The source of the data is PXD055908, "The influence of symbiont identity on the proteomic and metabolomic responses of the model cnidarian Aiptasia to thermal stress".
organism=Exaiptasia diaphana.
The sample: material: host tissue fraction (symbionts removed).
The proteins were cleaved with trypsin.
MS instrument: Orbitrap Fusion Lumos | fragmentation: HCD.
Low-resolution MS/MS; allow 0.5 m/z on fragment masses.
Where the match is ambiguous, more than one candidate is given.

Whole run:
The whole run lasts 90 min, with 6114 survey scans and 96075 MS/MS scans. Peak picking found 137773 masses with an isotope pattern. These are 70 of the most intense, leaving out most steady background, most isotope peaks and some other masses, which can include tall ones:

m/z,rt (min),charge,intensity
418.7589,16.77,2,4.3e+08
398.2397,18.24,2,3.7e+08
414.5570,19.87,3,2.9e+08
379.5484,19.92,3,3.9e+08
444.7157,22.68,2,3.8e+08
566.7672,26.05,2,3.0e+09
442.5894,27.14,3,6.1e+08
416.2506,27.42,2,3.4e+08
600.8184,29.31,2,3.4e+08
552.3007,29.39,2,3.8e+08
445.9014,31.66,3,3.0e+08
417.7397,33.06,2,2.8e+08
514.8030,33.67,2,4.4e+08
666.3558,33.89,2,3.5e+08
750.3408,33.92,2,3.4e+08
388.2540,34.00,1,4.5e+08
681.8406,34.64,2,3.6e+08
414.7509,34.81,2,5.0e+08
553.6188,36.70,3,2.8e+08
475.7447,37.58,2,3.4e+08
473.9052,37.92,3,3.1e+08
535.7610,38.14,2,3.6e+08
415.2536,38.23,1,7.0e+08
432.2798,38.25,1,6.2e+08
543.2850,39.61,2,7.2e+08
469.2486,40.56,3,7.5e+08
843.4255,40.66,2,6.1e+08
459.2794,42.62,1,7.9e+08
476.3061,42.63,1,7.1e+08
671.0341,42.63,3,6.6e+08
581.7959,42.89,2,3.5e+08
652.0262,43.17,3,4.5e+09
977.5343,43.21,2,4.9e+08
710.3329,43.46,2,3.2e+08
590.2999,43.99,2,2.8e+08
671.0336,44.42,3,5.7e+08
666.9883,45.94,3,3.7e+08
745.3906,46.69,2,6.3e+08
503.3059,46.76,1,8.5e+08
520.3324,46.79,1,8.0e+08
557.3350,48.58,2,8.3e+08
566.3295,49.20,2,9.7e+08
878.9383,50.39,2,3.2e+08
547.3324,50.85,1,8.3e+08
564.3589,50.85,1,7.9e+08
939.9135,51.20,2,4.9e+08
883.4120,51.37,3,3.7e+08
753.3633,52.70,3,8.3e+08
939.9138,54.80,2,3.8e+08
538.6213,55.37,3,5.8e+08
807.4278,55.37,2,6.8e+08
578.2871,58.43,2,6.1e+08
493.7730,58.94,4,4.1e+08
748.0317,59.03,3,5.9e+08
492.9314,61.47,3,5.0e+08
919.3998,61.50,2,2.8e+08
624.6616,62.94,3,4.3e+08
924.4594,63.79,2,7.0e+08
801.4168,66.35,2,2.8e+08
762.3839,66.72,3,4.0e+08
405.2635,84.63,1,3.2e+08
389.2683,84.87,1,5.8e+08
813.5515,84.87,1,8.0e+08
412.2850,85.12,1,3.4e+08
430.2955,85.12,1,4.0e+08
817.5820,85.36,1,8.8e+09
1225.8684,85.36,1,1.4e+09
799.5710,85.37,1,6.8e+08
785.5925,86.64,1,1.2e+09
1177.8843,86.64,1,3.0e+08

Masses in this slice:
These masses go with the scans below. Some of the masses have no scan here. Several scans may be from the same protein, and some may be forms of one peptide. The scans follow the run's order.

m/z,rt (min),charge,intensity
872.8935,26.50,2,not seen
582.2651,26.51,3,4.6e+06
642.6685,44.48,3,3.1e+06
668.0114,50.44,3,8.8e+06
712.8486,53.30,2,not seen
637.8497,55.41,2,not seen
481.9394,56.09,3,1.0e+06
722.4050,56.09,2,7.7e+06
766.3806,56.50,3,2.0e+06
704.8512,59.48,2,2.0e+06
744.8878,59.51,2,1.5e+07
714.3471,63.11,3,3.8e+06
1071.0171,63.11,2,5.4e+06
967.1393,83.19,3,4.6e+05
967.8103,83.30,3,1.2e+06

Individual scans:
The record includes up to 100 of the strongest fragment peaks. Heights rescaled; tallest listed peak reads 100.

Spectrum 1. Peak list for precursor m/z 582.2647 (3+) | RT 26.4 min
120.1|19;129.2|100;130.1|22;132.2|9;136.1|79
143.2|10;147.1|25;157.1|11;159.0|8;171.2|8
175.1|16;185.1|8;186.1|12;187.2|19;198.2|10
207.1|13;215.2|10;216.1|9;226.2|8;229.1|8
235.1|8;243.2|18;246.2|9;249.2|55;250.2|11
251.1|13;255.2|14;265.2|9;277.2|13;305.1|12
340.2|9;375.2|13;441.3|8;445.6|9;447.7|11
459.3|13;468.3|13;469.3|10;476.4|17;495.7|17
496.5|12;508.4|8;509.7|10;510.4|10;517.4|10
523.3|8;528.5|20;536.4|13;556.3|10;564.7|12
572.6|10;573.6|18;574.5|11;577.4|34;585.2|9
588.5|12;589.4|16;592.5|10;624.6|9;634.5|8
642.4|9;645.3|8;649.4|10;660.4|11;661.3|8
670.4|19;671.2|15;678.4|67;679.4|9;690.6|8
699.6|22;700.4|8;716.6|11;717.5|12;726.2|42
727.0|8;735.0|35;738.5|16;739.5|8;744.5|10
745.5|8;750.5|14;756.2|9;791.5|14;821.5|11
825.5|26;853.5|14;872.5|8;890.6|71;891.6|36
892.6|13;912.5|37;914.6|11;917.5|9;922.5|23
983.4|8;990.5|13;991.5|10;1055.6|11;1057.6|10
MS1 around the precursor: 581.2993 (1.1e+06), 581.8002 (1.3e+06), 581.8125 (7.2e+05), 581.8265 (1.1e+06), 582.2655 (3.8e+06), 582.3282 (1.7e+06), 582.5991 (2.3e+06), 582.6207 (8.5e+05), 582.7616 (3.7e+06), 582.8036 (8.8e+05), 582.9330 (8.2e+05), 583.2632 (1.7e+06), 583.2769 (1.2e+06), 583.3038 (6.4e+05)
Peptide call: YIEYGEHDGNVYGTK [0.99]
Source protein: MAGUK p55 subfamily member 6-like (A0A913YR33)
What each peak is: y1-H2O+ 129.2 | Y immonium 136.1 | a2+ 249.2 | y13++ 735.0 | y1+ 147.1 | y12++ 670.4 | y7+ 738.5 | y8+ 853.5 | y9+ 990.5 | y4+ 468.3 | b2+ 277.2 | y3+ 305.1 | y9+ isotope 991.5 | y7+ isotope 739.5

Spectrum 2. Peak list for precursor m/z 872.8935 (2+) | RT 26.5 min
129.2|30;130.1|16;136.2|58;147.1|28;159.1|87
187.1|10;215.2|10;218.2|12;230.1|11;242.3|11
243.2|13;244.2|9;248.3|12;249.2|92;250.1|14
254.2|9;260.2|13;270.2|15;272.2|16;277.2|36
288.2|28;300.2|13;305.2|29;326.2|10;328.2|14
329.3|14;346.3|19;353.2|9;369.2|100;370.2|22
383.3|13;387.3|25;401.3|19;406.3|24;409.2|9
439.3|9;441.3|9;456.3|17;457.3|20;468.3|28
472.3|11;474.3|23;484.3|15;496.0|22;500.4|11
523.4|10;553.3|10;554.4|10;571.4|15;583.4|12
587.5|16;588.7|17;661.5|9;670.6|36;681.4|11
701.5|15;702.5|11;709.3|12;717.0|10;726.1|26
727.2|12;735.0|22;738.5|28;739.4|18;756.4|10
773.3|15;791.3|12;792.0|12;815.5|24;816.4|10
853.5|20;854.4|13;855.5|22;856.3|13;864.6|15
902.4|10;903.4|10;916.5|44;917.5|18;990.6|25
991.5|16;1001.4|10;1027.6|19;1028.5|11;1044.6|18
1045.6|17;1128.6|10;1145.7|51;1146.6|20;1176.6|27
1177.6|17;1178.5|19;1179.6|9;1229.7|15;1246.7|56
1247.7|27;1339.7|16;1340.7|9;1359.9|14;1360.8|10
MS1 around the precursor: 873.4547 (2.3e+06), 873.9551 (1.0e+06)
The same neutral mass as scan 1, in a different charge state and at about the same time. Shared peaks include scan 1's y1+, y3+, y4+, y7+, y8+, y9+, y12++ and y13++.
Peptide call: YIEYGEHDGNVYGTK [0.99]
Source protein: MAGUK p55 subfamily member 6-like (A0A913YR33)
What each peak is: a2+ 249.2 | y12++ 670.6 | b2+ 277.2 | y1-H2O+ 129.2 | y3+ 305.2 | y1+ 147.1 | y3-NH3+ 288.2 | y4+ 468.3 | y7+ 738.5 | y11+ 1176.6 | y9+ 990.6 | b3+ 406.3 | y13++ 735.0 | y9++ 496.0 | y8+ 853.5 | b10+ 1178.5 | y11+ isotope 1177.6 | y9+ isotope 991.5 | y12+ 1339.7 | y8+ isotope 854.4 | y2+ 248.3 | y6+ 681.4 | b10+ isotope 1179.6 | y12+ isotope 1340.7

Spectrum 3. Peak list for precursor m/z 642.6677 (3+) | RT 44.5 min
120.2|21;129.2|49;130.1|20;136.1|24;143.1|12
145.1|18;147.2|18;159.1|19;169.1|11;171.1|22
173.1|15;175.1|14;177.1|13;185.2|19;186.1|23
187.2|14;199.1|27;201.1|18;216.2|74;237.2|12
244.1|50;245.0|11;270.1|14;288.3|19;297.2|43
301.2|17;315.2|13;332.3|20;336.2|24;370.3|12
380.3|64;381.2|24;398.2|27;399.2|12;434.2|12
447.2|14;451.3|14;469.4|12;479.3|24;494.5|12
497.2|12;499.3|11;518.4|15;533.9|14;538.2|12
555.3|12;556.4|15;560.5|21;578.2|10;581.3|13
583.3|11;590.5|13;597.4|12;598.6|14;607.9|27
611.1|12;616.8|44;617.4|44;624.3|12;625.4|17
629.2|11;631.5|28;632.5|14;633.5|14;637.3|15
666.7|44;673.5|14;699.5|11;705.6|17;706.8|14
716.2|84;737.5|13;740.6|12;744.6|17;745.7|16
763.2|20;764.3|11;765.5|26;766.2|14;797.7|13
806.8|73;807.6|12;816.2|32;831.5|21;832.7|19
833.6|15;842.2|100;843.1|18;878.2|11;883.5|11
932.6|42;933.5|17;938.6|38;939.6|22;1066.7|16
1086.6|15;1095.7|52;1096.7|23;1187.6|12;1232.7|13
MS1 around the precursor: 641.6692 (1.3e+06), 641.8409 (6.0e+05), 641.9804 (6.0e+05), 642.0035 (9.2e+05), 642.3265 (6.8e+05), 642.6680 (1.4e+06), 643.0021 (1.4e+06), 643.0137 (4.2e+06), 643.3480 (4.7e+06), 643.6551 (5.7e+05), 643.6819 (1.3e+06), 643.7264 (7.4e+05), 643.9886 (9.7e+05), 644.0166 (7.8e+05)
Peptide call: unassigned

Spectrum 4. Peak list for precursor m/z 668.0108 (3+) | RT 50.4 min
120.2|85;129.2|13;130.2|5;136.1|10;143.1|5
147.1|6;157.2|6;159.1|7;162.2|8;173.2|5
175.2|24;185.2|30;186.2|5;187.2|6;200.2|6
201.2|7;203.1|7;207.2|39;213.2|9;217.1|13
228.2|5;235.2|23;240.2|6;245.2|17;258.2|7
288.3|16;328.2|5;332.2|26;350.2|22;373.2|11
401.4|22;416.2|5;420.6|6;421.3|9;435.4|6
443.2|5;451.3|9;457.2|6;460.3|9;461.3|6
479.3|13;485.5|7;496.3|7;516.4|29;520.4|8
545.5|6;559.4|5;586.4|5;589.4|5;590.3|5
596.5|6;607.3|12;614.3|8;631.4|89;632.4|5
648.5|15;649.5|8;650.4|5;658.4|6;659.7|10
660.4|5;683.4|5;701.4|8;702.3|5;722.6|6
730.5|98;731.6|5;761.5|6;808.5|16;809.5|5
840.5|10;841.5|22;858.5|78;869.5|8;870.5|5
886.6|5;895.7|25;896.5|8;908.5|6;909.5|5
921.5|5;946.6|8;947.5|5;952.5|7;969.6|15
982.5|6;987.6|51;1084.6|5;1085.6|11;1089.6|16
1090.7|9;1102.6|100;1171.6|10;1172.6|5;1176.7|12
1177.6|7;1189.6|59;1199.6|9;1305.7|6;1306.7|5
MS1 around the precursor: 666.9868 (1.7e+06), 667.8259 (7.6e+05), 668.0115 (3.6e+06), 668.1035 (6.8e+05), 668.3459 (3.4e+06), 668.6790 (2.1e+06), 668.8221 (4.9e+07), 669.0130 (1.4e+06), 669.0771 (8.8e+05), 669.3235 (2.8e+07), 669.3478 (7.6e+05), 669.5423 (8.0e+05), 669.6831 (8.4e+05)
Peptide call: VLPSYHESPALC(cam)QVFVR [0.99]
Source protein: MAGUK p55 subfamily member 6-like (A0A913YR33)
What each peak is: y5-NH3+ 631.4 | F immonium 120.2 | a2+ 185.2 | y15++ 895.7 | y1+ 175.2 | y6+ 808.5 | y9+ 1089.6 | y5+ 648.5 | y10+ 1176.7 | Y immonium 136.1 | b2+ 213.2 | y3+ 421.3 | y9+ isotope 1090.7 | y4+ 520.4 | y5+ isotope 649.5 | y10+ isotope 1177.6 | y9++ 545.5 | y11+ 1305.7 | b8++ 457.2 | y1-H2O+ 157.2 | y7+ 921.5 | y6+ isotope 809.5 | y5-NH3+ isotope 632.4 | y11+ isotope 1306.7

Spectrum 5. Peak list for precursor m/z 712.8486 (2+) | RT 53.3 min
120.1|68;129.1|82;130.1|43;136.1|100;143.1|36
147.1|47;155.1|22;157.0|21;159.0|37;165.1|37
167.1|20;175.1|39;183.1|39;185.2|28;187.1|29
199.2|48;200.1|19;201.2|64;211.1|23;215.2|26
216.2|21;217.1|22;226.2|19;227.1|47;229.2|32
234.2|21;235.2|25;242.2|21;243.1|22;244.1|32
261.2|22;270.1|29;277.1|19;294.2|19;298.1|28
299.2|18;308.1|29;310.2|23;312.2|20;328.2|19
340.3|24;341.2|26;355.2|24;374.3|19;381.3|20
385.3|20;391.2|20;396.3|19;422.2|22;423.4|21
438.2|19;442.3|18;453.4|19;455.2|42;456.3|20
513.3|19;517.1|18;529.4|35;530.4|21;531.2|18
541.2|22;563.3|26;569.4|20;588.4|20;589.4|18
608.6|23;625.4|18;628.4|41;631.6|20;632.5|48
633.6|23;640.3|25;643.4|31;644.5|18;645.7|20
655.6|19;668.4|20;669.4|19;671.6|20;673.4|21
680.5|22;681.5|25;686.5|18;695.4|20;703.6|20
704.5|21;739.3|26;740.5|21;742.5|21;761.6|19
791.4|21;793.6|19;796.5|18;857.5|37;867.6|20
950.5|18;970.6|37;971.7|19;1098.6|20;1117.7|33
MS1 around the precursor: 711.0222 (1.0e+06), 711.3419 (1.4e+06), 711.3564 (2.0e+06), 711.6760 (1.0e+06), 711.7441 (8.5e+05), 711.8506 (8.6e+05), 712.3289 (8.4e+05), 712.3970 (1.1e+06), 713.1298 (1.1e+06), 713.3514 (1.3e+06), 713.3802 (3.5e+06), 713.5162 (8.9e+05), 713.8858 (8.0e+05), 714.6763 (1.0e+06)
Peptide call: M(ox)C(cam)FLDVNPTALK [0.90]
Source protein: MAGUK p55 subfamily member 6-like (A0A913YR33)
What each peak is: y1-H2O+ 129.1 | y1+ 147.1 | b3+ 455.2 | y9+ 970.6 | y8+ 857.5 | y5+ 529.4 | y10+ 1117.7 | y6+ 643.4 | b2+ 308.1 | y7+ 742.5 | y2-H2O+ 242.2 | y9+ isotope 971.7 | y6-H2O+ 625.4

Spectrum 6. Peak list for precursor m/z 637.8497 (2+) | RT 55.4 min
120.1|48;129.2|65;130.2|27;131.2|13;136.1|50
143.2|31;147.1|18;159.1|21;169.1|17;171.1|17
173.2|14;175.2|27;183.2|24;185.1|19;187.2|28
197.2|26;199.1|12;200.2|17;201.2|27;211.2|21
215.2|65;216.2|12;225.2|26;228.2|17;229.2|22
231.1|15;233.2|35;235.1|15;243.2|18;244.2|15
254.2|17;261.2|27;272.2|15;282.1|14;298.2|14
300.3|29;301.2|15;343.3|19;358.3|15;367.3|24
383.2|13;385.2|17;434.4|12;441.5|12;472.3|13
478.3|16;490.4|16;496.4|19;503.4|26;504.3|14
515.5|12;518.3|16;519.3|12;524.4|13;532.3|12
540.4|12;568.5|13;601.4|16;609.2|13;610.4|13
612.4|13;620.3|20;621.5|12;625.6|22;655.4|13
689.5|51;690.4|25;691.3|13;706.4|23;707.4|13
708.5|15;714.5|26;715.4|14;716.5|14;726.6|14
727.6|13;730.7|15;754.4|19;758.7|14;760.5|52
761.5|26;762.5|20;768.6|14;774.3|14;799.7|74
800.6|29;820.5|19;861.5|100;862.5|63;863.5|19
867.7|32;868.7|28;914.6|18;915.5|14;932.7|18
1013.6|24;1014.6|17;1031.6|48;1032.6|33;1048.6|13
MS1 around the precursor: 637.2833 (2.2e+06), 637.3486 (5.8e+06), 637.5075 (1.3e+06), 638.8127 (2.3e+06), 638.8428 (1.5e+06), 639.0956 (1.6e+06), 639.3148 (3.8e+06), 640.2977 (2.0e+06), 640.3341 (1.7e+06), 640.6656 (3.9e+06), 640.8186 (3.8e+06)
Peptide call: ELGITAWSQIR isolated at M+1 [0.99]
Source protein: Tumor protein D52 (A0A913X165)
What each peak is: y7+ 861.5 | a2+ 215.2 | y7+ isotope 862.5 | y6+ 760.5 | y5+ 689.5 | y9+ 1031.6 | y9+ isotope 1032.6 | b3+ 300.3 | y1+ 175.2 | y4+ 503.4 | b2-H2O+ 225.2 | y6+ isotope 761.5 | y5+ isotope 690.4 | y9-H2O+ 1013.6 | W immonium 159.1 | b5-H2O+ 496.4 | b2+ 243.2 | a3+ 272.2 | b3-H2O+ 282.1

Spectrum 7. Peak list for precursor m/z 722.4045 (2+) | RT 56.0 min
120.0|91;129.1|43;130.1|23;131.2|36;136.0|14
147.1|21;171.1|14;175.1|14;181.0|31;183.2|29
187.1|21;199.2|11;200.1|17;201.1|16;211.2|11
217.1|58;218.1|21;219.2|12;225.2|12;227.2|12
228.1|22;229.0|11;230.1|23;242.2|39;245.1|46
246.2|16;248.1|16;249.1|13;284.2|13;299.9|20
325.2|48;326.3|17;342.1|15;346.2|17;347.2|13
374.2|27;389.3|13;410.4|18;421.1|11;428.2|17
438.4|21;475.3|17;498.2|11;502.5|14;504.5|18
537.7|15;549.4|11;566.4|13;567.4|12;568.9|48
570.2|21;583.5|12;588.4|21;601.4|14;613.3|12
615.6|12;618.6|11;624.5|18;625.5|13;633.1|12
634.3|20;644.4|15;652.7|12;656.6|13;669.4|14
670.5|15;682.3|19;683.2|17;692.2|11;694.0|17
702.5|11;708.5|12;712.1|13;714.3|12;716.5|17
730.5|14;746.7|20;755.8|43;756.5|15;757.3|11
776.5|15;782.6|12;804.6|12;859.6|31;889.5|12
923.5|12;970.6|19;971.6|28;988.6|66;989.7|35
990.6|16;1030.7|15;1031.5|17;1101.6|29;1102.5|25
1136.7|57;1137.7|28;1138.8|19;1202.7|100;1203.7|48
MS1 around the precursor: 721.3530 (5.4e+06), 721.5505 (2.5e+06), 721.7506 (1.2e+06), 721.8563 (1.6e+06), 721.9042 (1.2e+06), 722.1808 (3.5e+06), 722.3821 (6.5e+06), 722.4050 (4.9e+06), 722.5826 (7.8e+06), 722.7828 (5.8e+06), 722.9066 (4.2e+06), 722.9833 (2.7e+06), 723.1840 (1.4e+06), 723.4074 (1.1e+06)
Peptide call: IQTIEEEVITLR [0.99]
Source protein: Tumor protein D52 (A0A913X165)
What each peak is: y10+ 1202.7 | y8+ 988.6 | y10+ isotope 1203.7 | b3-H2O+ 325.2 | b2+ 242.2 | y8+ isotope 989.7 | y7+ 859.6 | y9+ 1101.6 | y8-NH3+ 971.6 | y9+ isotope 1102.5 | b4-H2O+ 438.4 | y6+ 730.5 | y4+ 502.5 | y5+ 601.4 | y1+ 175.1 | y3+ 389.3 | b6+ 714.3 | b2-NH3+ 225.2 | y5-H2O+ 583.5

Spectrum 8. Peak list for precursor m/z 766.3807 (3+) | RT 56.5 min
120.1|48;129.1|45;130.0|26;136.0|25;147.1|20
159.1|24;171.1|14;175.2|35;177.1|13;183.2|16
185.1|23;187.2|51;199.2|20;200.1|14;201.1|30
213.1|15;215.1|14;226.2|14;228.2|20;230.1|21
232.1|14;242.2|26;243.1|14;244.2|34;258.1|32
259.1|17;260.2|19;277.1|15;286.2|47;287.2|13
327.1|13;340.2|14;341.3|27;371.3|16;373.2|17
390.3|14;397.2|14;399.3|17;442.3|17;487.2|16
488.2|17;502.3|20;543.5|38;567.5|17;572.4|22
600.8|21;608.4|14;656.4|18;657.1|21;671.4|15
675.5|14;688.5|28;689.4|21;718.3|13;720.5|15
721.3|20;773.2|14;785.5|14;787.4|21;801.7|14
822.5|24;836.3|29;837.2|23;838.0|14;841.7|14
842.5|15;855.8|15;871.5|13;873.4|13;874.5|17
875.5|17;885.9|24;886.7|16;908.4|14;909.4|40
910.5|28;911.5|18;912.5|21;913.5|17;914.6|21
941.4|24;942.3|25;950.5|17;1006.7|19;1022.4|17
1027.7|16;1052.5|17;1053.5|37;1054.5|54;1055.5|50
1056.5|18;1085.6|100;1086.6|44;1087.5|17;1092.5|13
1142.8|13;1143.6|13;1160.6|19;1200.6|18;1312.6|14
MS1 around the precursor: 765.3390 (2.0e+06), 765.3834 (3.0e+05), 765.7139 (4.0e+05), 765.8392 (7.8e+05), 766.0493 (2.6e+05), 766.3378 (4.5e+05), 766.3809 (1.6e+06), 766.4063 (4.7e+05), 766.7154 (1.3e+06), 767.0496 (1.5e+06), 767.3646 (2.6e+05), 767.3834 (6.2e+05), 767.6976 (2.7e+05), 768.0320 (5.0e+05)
Peptide call: GEVLQVVDQEDPNWWQAKR [0.99]
Source protein: MAGUK p55 subfamily member 6-like (A0A913YR33)
What each peak is: y8+ 1085.6 | b2+ 187.2 | b3+ 286.2 | y8+ isotope 1086.6 | y8++ 543.5 | y1+ 175.2 | a3+ 258.1 | y5+ 688.5 | y14++ 885.9 | b8-H2O+ 822.5 | y9++ 600.8 | y4+ 502.3 | y16++ 1006.7 | y9+ 1200.6 | b4+ 399.3 | y6+ 874.5 | a4+ 371.3 | y5-NH3+ or y16+++ 671.4 | b6-H2O+ 608.4

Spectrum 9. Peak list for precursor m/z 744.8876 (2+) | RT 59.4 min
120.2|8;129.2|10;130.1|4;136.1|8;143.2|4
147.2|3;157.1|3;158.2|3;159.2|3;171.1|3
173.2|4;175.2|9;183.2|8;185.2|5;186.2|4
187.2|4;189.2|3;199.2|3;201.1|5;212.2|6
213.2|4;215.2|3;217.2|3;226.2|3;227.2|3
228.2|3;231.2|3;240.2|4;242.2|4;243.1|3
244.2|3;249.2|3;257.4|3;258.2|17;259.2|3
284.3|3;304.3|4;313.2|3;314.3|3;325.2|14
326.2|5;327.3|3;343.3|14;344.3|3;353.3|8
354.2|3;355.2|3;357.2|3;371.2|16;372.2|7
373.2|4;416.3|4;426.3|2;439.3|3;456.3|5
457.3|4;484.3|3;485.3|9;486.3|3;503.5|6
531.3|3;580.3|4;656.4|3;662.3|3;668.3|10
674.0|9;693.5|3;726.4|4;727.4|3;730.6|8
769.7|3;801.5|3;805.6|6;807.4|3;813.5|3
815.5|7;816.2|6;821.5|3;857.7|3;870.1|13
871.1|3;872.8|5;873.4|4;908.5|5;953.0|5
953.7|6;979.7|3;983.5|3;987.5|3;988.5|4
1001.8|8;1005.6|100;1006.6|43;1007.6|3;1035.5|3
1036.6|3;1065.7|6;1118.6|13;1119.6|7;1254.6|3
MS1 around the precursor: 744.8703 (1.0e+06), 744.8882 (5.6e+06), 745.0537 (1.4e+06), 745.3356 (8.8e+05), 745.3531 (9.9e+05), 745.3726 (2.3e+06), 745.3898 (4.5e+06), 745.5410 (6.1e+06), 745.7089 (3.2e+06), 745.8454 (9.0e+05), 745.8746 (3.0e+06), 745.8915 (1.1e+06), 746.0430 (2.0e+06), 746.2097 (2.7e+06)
Peptide call: EAGLIPSQIFEER [0.99]
Source protein: MAGUK p55 subfamily member 6-like (A0A913YR33)
What each peak is: y8+ 1005.6 | y8+ isotope 1006.6 | b3+ 258.2 | b4+ 371.2 | a4+ 343.3 | y9+ 1118.6 | b7+ 668.3 | y1+ 175.2 | b2-H2O+ 183.2 | F immonium 120.2 | b4-H2O+ 353.3 | y9+ isotope 1119.6 | b2+ 201.1 | y7+ 908.5 | a5+ 456.3 | b3-H2O+ 240.2 | a2+ 173.2 | y4+ 580.3 | y2+ 304.3 | y8-NH3+ 988.5 | y8-H2O+ 987.5 | y1-H2O+ 157.1 | y5+ 693.5 | y6+ 821.5 | b5+ 484.3

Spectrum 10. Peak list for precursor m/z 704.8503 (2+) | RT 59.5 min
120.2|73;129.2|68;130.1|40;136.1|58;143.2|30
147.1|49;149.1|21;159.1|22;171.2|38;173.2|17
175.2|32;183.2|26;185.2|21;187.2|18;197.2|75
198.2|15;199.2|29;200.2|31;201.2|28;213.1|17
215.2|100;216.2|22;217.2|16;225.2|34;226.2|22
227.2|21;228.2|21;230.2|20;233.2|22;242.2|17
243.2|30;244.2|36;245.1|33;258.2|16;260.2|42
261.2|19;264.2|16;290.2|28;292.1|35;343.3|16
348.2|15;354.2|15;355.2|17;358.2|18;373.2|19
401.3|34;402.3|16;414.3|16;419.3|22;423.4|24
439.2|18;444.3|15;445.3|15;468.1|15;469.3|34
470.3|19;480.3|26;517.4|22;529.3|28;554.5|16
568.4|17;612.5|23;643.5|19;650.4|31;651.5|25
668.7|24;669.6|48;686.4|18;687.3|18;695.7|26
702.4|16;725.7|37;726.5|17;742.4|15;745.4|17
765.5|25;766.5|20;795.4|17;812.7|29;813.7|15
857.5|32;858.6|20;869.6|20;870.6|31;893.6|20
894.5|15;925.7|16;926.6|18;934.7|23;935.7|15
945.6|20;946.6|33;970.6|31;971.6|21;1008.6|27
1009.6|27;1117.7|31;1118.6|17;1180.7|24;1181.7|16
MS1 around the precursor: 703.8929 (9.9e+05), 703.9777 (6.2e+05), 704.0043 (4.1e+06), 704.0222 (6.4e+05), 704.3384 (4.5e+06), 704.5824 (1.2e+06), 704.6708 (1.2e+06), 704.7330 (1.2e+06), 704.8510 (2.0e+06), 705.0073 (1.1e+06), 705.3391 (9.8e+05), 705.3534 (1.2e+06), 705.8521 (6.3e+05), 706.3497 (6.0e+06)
Compared with scan 5, the neutral mass is about 16.00 Da lighter. Recurring here: scan 5's y1+, y5+, y6+, y7+, y8+, y9+ and y10+. Shifted by that mass: that scan's b2+ to 292.1, b3+ to 439.2.
Peptide call: MC(cam)FLDVNPTALK [0.99]
Source protein: MAGUK p55 subfamily member 6-like (A0A913YR33)
What each peak is: F immonium 120.2 | y1-H2O+ 129.2 | y1+ 147.1 | y2+ 260.2 | b2+ 292.1 | y8+ 857.5 | y10+ 1117.7 | y9+ 970.6 | y2-NH3+ 243.2 | y5+ 529.3 | y9+ isotope 971.6 | y8+ isotope 858.6 | y6+ 643.5 | b3+ 439.2 | y2-H2O+ 242.2 | y10+ isotope 1118.6 | y4-H2O+ 414.3 | a2+ 264.2 | y7+ 742.4

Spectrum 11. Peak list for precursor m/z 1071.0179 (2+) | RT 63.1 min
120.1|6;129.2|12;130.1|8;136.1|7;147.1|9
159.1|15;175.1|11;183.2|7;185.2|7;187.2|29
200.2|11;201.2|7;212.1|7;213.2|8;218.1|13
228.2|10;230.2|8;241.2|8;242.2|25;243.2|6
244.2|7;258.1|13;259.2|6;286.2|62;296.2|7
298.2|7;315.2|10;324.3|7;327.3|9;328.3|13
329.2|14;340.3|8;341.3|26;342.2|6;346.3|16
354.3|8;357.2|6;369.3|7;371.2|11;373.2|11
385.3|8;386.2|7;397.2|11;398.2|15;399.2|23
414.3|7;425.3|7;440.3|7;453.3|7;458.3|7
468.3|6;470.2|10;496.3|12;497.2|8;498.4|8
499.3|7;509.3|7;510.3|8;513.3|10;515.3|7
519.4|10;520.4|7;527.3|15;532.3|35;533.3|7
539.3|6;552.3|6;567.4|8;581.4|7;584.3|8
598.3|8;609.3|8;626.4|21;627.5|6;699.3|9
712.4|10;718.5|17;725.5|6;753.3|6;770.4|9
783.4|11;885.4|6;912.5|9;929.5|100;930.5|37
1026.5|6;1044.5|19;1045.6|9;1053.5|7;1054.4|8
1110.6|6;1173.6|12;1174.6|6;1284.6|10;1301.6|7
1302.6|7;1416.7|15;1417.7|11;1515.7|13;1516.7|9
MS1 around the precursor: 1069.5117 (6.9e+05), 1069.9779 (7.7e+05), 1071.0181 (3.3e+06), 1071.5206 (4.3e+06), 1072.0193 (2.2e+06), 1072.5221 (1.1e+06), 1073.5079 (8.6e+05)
Compared with scan 8, the neutral mass is about 156.10 Da lighter. The peaks in common include that scan's b2+, b3+ and b4+. Moved by the same mass: scan 8's y4+ to 346.3 (y3+ here), y5+ to 532.3 (y4+ here), y6+ to 718.5 (y5+ here), y8+ to 929.5 (y7+ here), y9+ to 1044.5 (y8+ here).
Peptide call: GEVLQVVDQEDPNWWQAK [0.99]
Source protein: MAGUK p55 subfamily member 6-like (A0A913YR33)
What each peak is: y7+ 929.5 | b3+ 286.2 | y7+ isotope 930.5 | y4+ 532.3 | b2+ 187.2 | b4+ 399.2 | b6+ 626.4 | y8+ 1044.5 | y5+ 718.5 | y3+ 346.3 | y11+ 1416.7 | b5+ 527.3 | y3-NH3+ 329.2 | y3-H2O+ 328.3 | y2+ 218.1 | y12+ 1515.7 | a3+ 258.1 | y9+ 1173.6 | y1-H2O+ 129.2 | y11+ isotope 1417.7 | a4+ 371.2 | y2-H2O+ 200.2 | y10-NH3+ 1284.6 | y12+ isotope 1516.7 | y7-NH3+ 912.5 | y1+ 147.1 | y8+ isotope 1045.6 | b5-NH3+ 510.3 | a6+ 598.3 | b6-NH3+ 609.3 | y10+ 1301.6 | y4-NH3+ 515.3 | y4+ isotope 533.3 | y10+ isotope 1302.6 | b5-H2O+ 509.3 | b6+ isotope 627.5 | b7+ 725.5 | y9+ isotope 1174.6 | y8-H2O+ 1026.5

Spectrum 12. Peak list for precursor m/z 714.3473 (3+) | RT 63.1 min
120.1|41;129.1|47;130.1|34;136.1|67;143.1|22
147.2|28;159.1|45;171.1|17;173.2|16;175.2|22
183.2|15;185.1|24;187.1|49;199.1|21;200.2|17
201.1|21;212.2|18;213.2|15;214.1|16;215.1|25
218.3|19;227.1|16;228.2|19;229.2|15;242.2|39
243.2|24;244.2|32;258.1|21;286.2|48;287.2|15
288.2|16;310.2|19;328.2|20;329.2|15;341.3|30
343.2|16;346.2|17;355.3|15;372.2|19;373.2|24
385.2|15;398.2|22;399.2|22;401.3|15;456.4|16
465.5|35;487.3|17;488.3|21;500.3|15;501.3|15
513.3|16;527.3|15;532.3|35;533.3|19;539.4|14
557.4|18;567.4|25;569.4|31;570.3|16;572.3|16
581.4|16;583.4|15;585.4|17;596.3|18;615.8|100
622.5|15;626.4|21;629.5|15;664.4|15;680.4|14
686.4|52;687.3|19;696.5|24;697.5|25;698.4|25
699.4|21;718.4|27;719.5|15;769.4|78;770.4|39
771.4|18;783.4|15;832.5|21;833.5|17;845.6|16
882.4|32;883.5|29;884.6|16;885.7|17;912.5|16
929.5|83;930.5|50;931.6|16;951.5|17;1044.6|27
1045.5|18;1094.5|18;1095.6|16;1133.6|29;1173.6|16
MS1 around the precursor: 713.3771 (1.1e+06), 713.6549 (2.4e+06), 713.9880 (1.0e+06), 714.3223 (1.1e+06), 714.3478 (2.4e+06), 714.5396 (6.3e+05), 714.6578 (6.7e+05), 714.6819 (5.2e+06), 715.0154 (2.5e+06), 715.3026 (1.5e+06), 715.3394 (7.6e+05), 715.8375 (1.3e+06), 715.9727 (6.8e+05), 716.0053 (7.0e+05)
Same neutral mass as scan 11, in a different charge state and at about the same time. Shared peaks include scan 11's y1+, y2+, y3+, y4+, y5+, y7+, y8+ and y9+.
Peptide call: GEVLQVVDQEDPNWWQAK [0.99]
Source protein: MAGUK p55 subfamily member 6-like (A0A913YR33)
What each peak is: y7+ 929.5 | y7+ isotope 930.5 | b2+ 187.1 | b3+ 286.2 | y1-H2O+ 129.1 | W immonium 159.1 | y4+ 532.3 | y7++ 465.5 | y1+ 147.2 | y8+ 1044.6 | y5+ 718.4 | a7+ 697.5 | b4+ 399.2 | y2-NH3+ 201.1 | b6+ 626.4 | y6+ 832.5 | y3-H2O+ 328.2 | y2+ 218.3 | y8+ isotope 1045.5 | y3+ 346.2 | y7-NH3+ 912.5 | y9+ 1173.6 | b5+ 527.3 | y5+ isotope 719.5

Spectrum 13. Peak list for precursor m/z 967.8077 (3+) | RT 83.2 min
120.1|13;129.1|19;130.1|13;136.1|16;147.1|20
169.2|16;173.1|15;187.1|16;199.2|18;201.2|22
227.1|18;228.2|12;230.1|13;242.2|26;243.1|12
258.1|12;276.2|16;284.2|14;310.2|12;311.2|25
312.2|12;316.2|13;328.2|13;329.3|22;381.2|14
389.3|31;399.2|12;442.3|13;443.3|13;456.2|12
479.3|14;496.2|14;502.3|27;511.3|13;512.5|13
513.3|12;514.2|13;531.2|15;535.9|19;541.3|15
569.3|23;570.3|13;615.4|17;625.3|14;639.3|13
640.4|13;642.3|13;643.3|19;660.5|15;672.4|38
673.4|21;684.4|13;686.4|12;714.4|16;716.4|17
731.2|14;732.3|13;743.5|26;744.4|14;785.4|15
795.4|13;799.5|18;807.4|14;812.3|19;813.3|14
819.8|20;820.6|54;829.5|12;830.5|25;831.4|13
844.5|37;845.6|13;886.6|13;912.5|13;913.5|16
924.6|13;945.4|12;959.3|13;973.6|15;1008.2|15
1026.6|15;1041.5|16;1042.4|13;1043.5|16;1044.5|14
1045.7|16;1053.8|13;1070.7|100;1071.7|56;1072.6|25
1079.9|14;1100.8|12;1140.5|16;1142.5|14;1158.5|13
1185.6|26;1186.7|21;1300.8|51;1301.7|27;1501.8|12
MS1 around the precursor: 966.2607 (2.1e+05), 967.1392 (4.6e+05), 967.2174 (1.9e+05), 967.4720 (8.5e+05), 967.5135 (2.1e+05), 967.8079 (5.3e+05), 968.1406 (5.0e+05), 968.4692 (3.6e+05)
Peptide call: GEDNDEAVQTVLQSLDDPETAGLILEK isolated at M+2 [0.99]
Source protein: MAGUK p55 subfamily member 6-like (A0A913YR33)
What each peak is: y10+ 1070.7 | y10+ isotope 1071.7 | y12+ 1300.8 | y6+ 672.4 | y8+ 844.5 | y3+ 389.3 | y4+ 502.3 | y12+ isotope 1301.7 | y7+ 743.5 | y11+ 1185.6 | y11+ isotope 1186.7 | y6+ isotope 673.4 | y1+ 147.1 | y1-H2O+ 129.1 | b8-H2O+ 812.3 | y10++ 535.9 | y5+ 615.4 | y2+ 276.2 | b11-H2O+ 1140.5 | b2+ 187.1 | b5+ 531.2 | y9+ 973.6 | y7+ isotope 744.4 | b7+ 731.2 | y8+ isotope 845.6 | b5-NH3+ 514.2 | b11+ 1158.5 | b6-H2O+ 642.3 | y2-H2O+ 258.1

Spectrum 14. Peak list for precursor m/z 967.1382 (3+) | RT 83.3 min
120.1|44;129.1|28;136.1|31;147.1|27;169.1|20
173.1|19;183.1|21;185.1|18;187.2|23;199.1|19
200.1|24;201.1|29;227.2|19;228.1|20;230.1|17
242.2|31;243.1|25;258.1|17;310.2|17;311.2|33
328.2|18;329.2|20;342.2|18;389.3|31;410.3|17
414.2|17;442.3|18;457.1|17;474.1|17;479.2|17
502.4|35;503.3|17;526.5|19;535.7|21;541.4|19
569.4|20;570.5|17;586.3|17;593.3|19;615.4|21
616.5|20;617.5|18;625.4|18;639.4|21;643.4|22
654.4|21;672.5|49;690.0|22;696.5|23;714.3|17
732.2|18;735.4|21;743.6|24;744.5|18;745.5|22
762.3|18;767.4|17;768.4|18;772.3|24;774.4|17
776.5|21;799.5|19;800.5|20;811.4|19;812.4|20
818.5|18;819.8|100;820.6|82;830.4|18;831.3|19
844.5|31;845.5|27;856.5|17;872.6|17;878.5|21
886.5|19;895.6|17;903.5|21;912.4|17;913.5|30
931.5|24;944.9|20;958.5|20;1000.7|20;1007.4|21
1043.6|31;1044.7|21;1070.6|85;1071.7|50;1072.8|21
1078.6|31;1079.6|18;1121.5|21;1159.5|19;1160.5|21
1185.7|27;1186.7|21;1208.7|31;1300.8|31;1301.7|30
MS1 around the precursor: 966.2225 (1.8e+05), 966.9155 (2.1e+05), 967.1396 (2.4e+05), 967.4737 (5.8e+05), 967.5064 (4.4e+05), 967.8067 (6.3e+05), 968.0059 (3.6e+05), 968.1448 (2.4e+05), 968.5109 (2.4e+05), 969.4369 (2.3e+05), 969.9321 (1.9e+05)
Peptide call: GEDNDEAVQTVLQSLDDPETAGLILEK [0.99]
Source protein: MAGUK p55 subfamily member 6-like (A0A913YR33)
What each peak is: y10+ 1070.6 | y10+ isotope 1071.7 | y6+ 672.5 | y4+ 502.4 | y8+ 844.5 | y12+ 1300.8 | y3+ 389.3 | y12+ isotope 1301.7 | y1-H2O+ 129.1 | y1+ 147.1 | y11+ 1185.7 | y7+ 743.6 | b2+ 187.2 | y5+ 615.4 | y11+ isotope 1186.7 | b9+ 958.5 | b2-H2O+ 169.1 | b8-H2O+ 812.4 | b15++ 800.5 | y11++ 593.3 | b8+ 830.4 | b7-NH3+ 714.3

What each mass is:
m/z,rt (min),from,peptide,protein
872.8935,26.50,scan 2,YIEYGEHDGNVYGTK,MAGUK p55 subfamily member 6-like (A0A913YR33)
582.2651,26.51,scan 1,YIEYGEHDGNVYGTK,MAGUK p55 subfamily member 6-like (A0A913YR33)
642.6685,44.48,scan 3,not assigned,-
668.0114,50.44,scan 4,VLPSYHESPALC(cam)QVFVR,MAGUK p55 subfamily member 6-like (A0A913YR33)
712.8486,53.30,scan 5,M(ox)C(cam)FLDVNPTALK,MAGUK p55 subfamily member 6-like (A0A913YR33)
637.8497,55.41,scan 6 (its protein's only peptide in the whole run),ELGITAWSQIR isolated at M+1,Tumor protein D52 (A0A913X165) (rests on one peptide)
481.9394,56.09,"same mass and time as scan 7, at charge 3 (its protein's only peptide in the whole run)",IQTIEEEVITLR,Tumor protein D52 (A0A913X165) (rests on one peptide)
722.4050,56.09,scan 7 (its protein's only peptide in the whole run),IQTIEEEVITLR,Tumor protein D52 (A0A913X165) (rests on one peptide)
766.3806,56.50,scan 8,GEVLQVVDQEDPNWWQAKR,MAGUK p55 subfamily member 6-like (A0A913YR33)
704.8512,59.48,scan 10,MC(cam)FLDVNPTALK,MAGUK p55 subfamily member 6-like (A0A913YR33)
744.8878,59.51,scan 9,EAGLIPSQIFEER,MAGUK p55 subfamily member 6-like (A0A913YR33)
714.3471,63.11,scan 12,GEVLQVVDQEDPNWWQAK,MAGUK p55 subfamily member 6-like (A0A913YR33)
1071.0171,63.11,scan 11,GEVLQVVDQEDPNWWQAK,MAGUK p55 subfamily member 6-like (A0A913YR33)
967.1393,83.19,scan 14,GEDNDEAVQTVLQSLDDPETAGLILEK,MAGUK p55 subfamily member 6-like (A0A913YR33)
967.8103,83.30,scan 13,GEDNDEAVQTVLQSLDDPETAGLILEK isolated at M+2,MAGUK p55 subfamily member 6-like (A0A913YR33)

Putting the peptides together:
- Scans 1, 2, 4, 5, 8, 9, 10, 11, 12, 13 and 14: 7 peptides of MAGUK p55 subfamily member 6-like (A0A913YR33). These scans cover residues 9-35, 217-233, 258-276, 282-294, 413-427 and 440-451 of its 549 residues.
- Scans 6 and 7: 2 peptides of Tumor protein D52 (A0A913X165). These scans cover residues 55-66 and 82-92 of its 227 residues.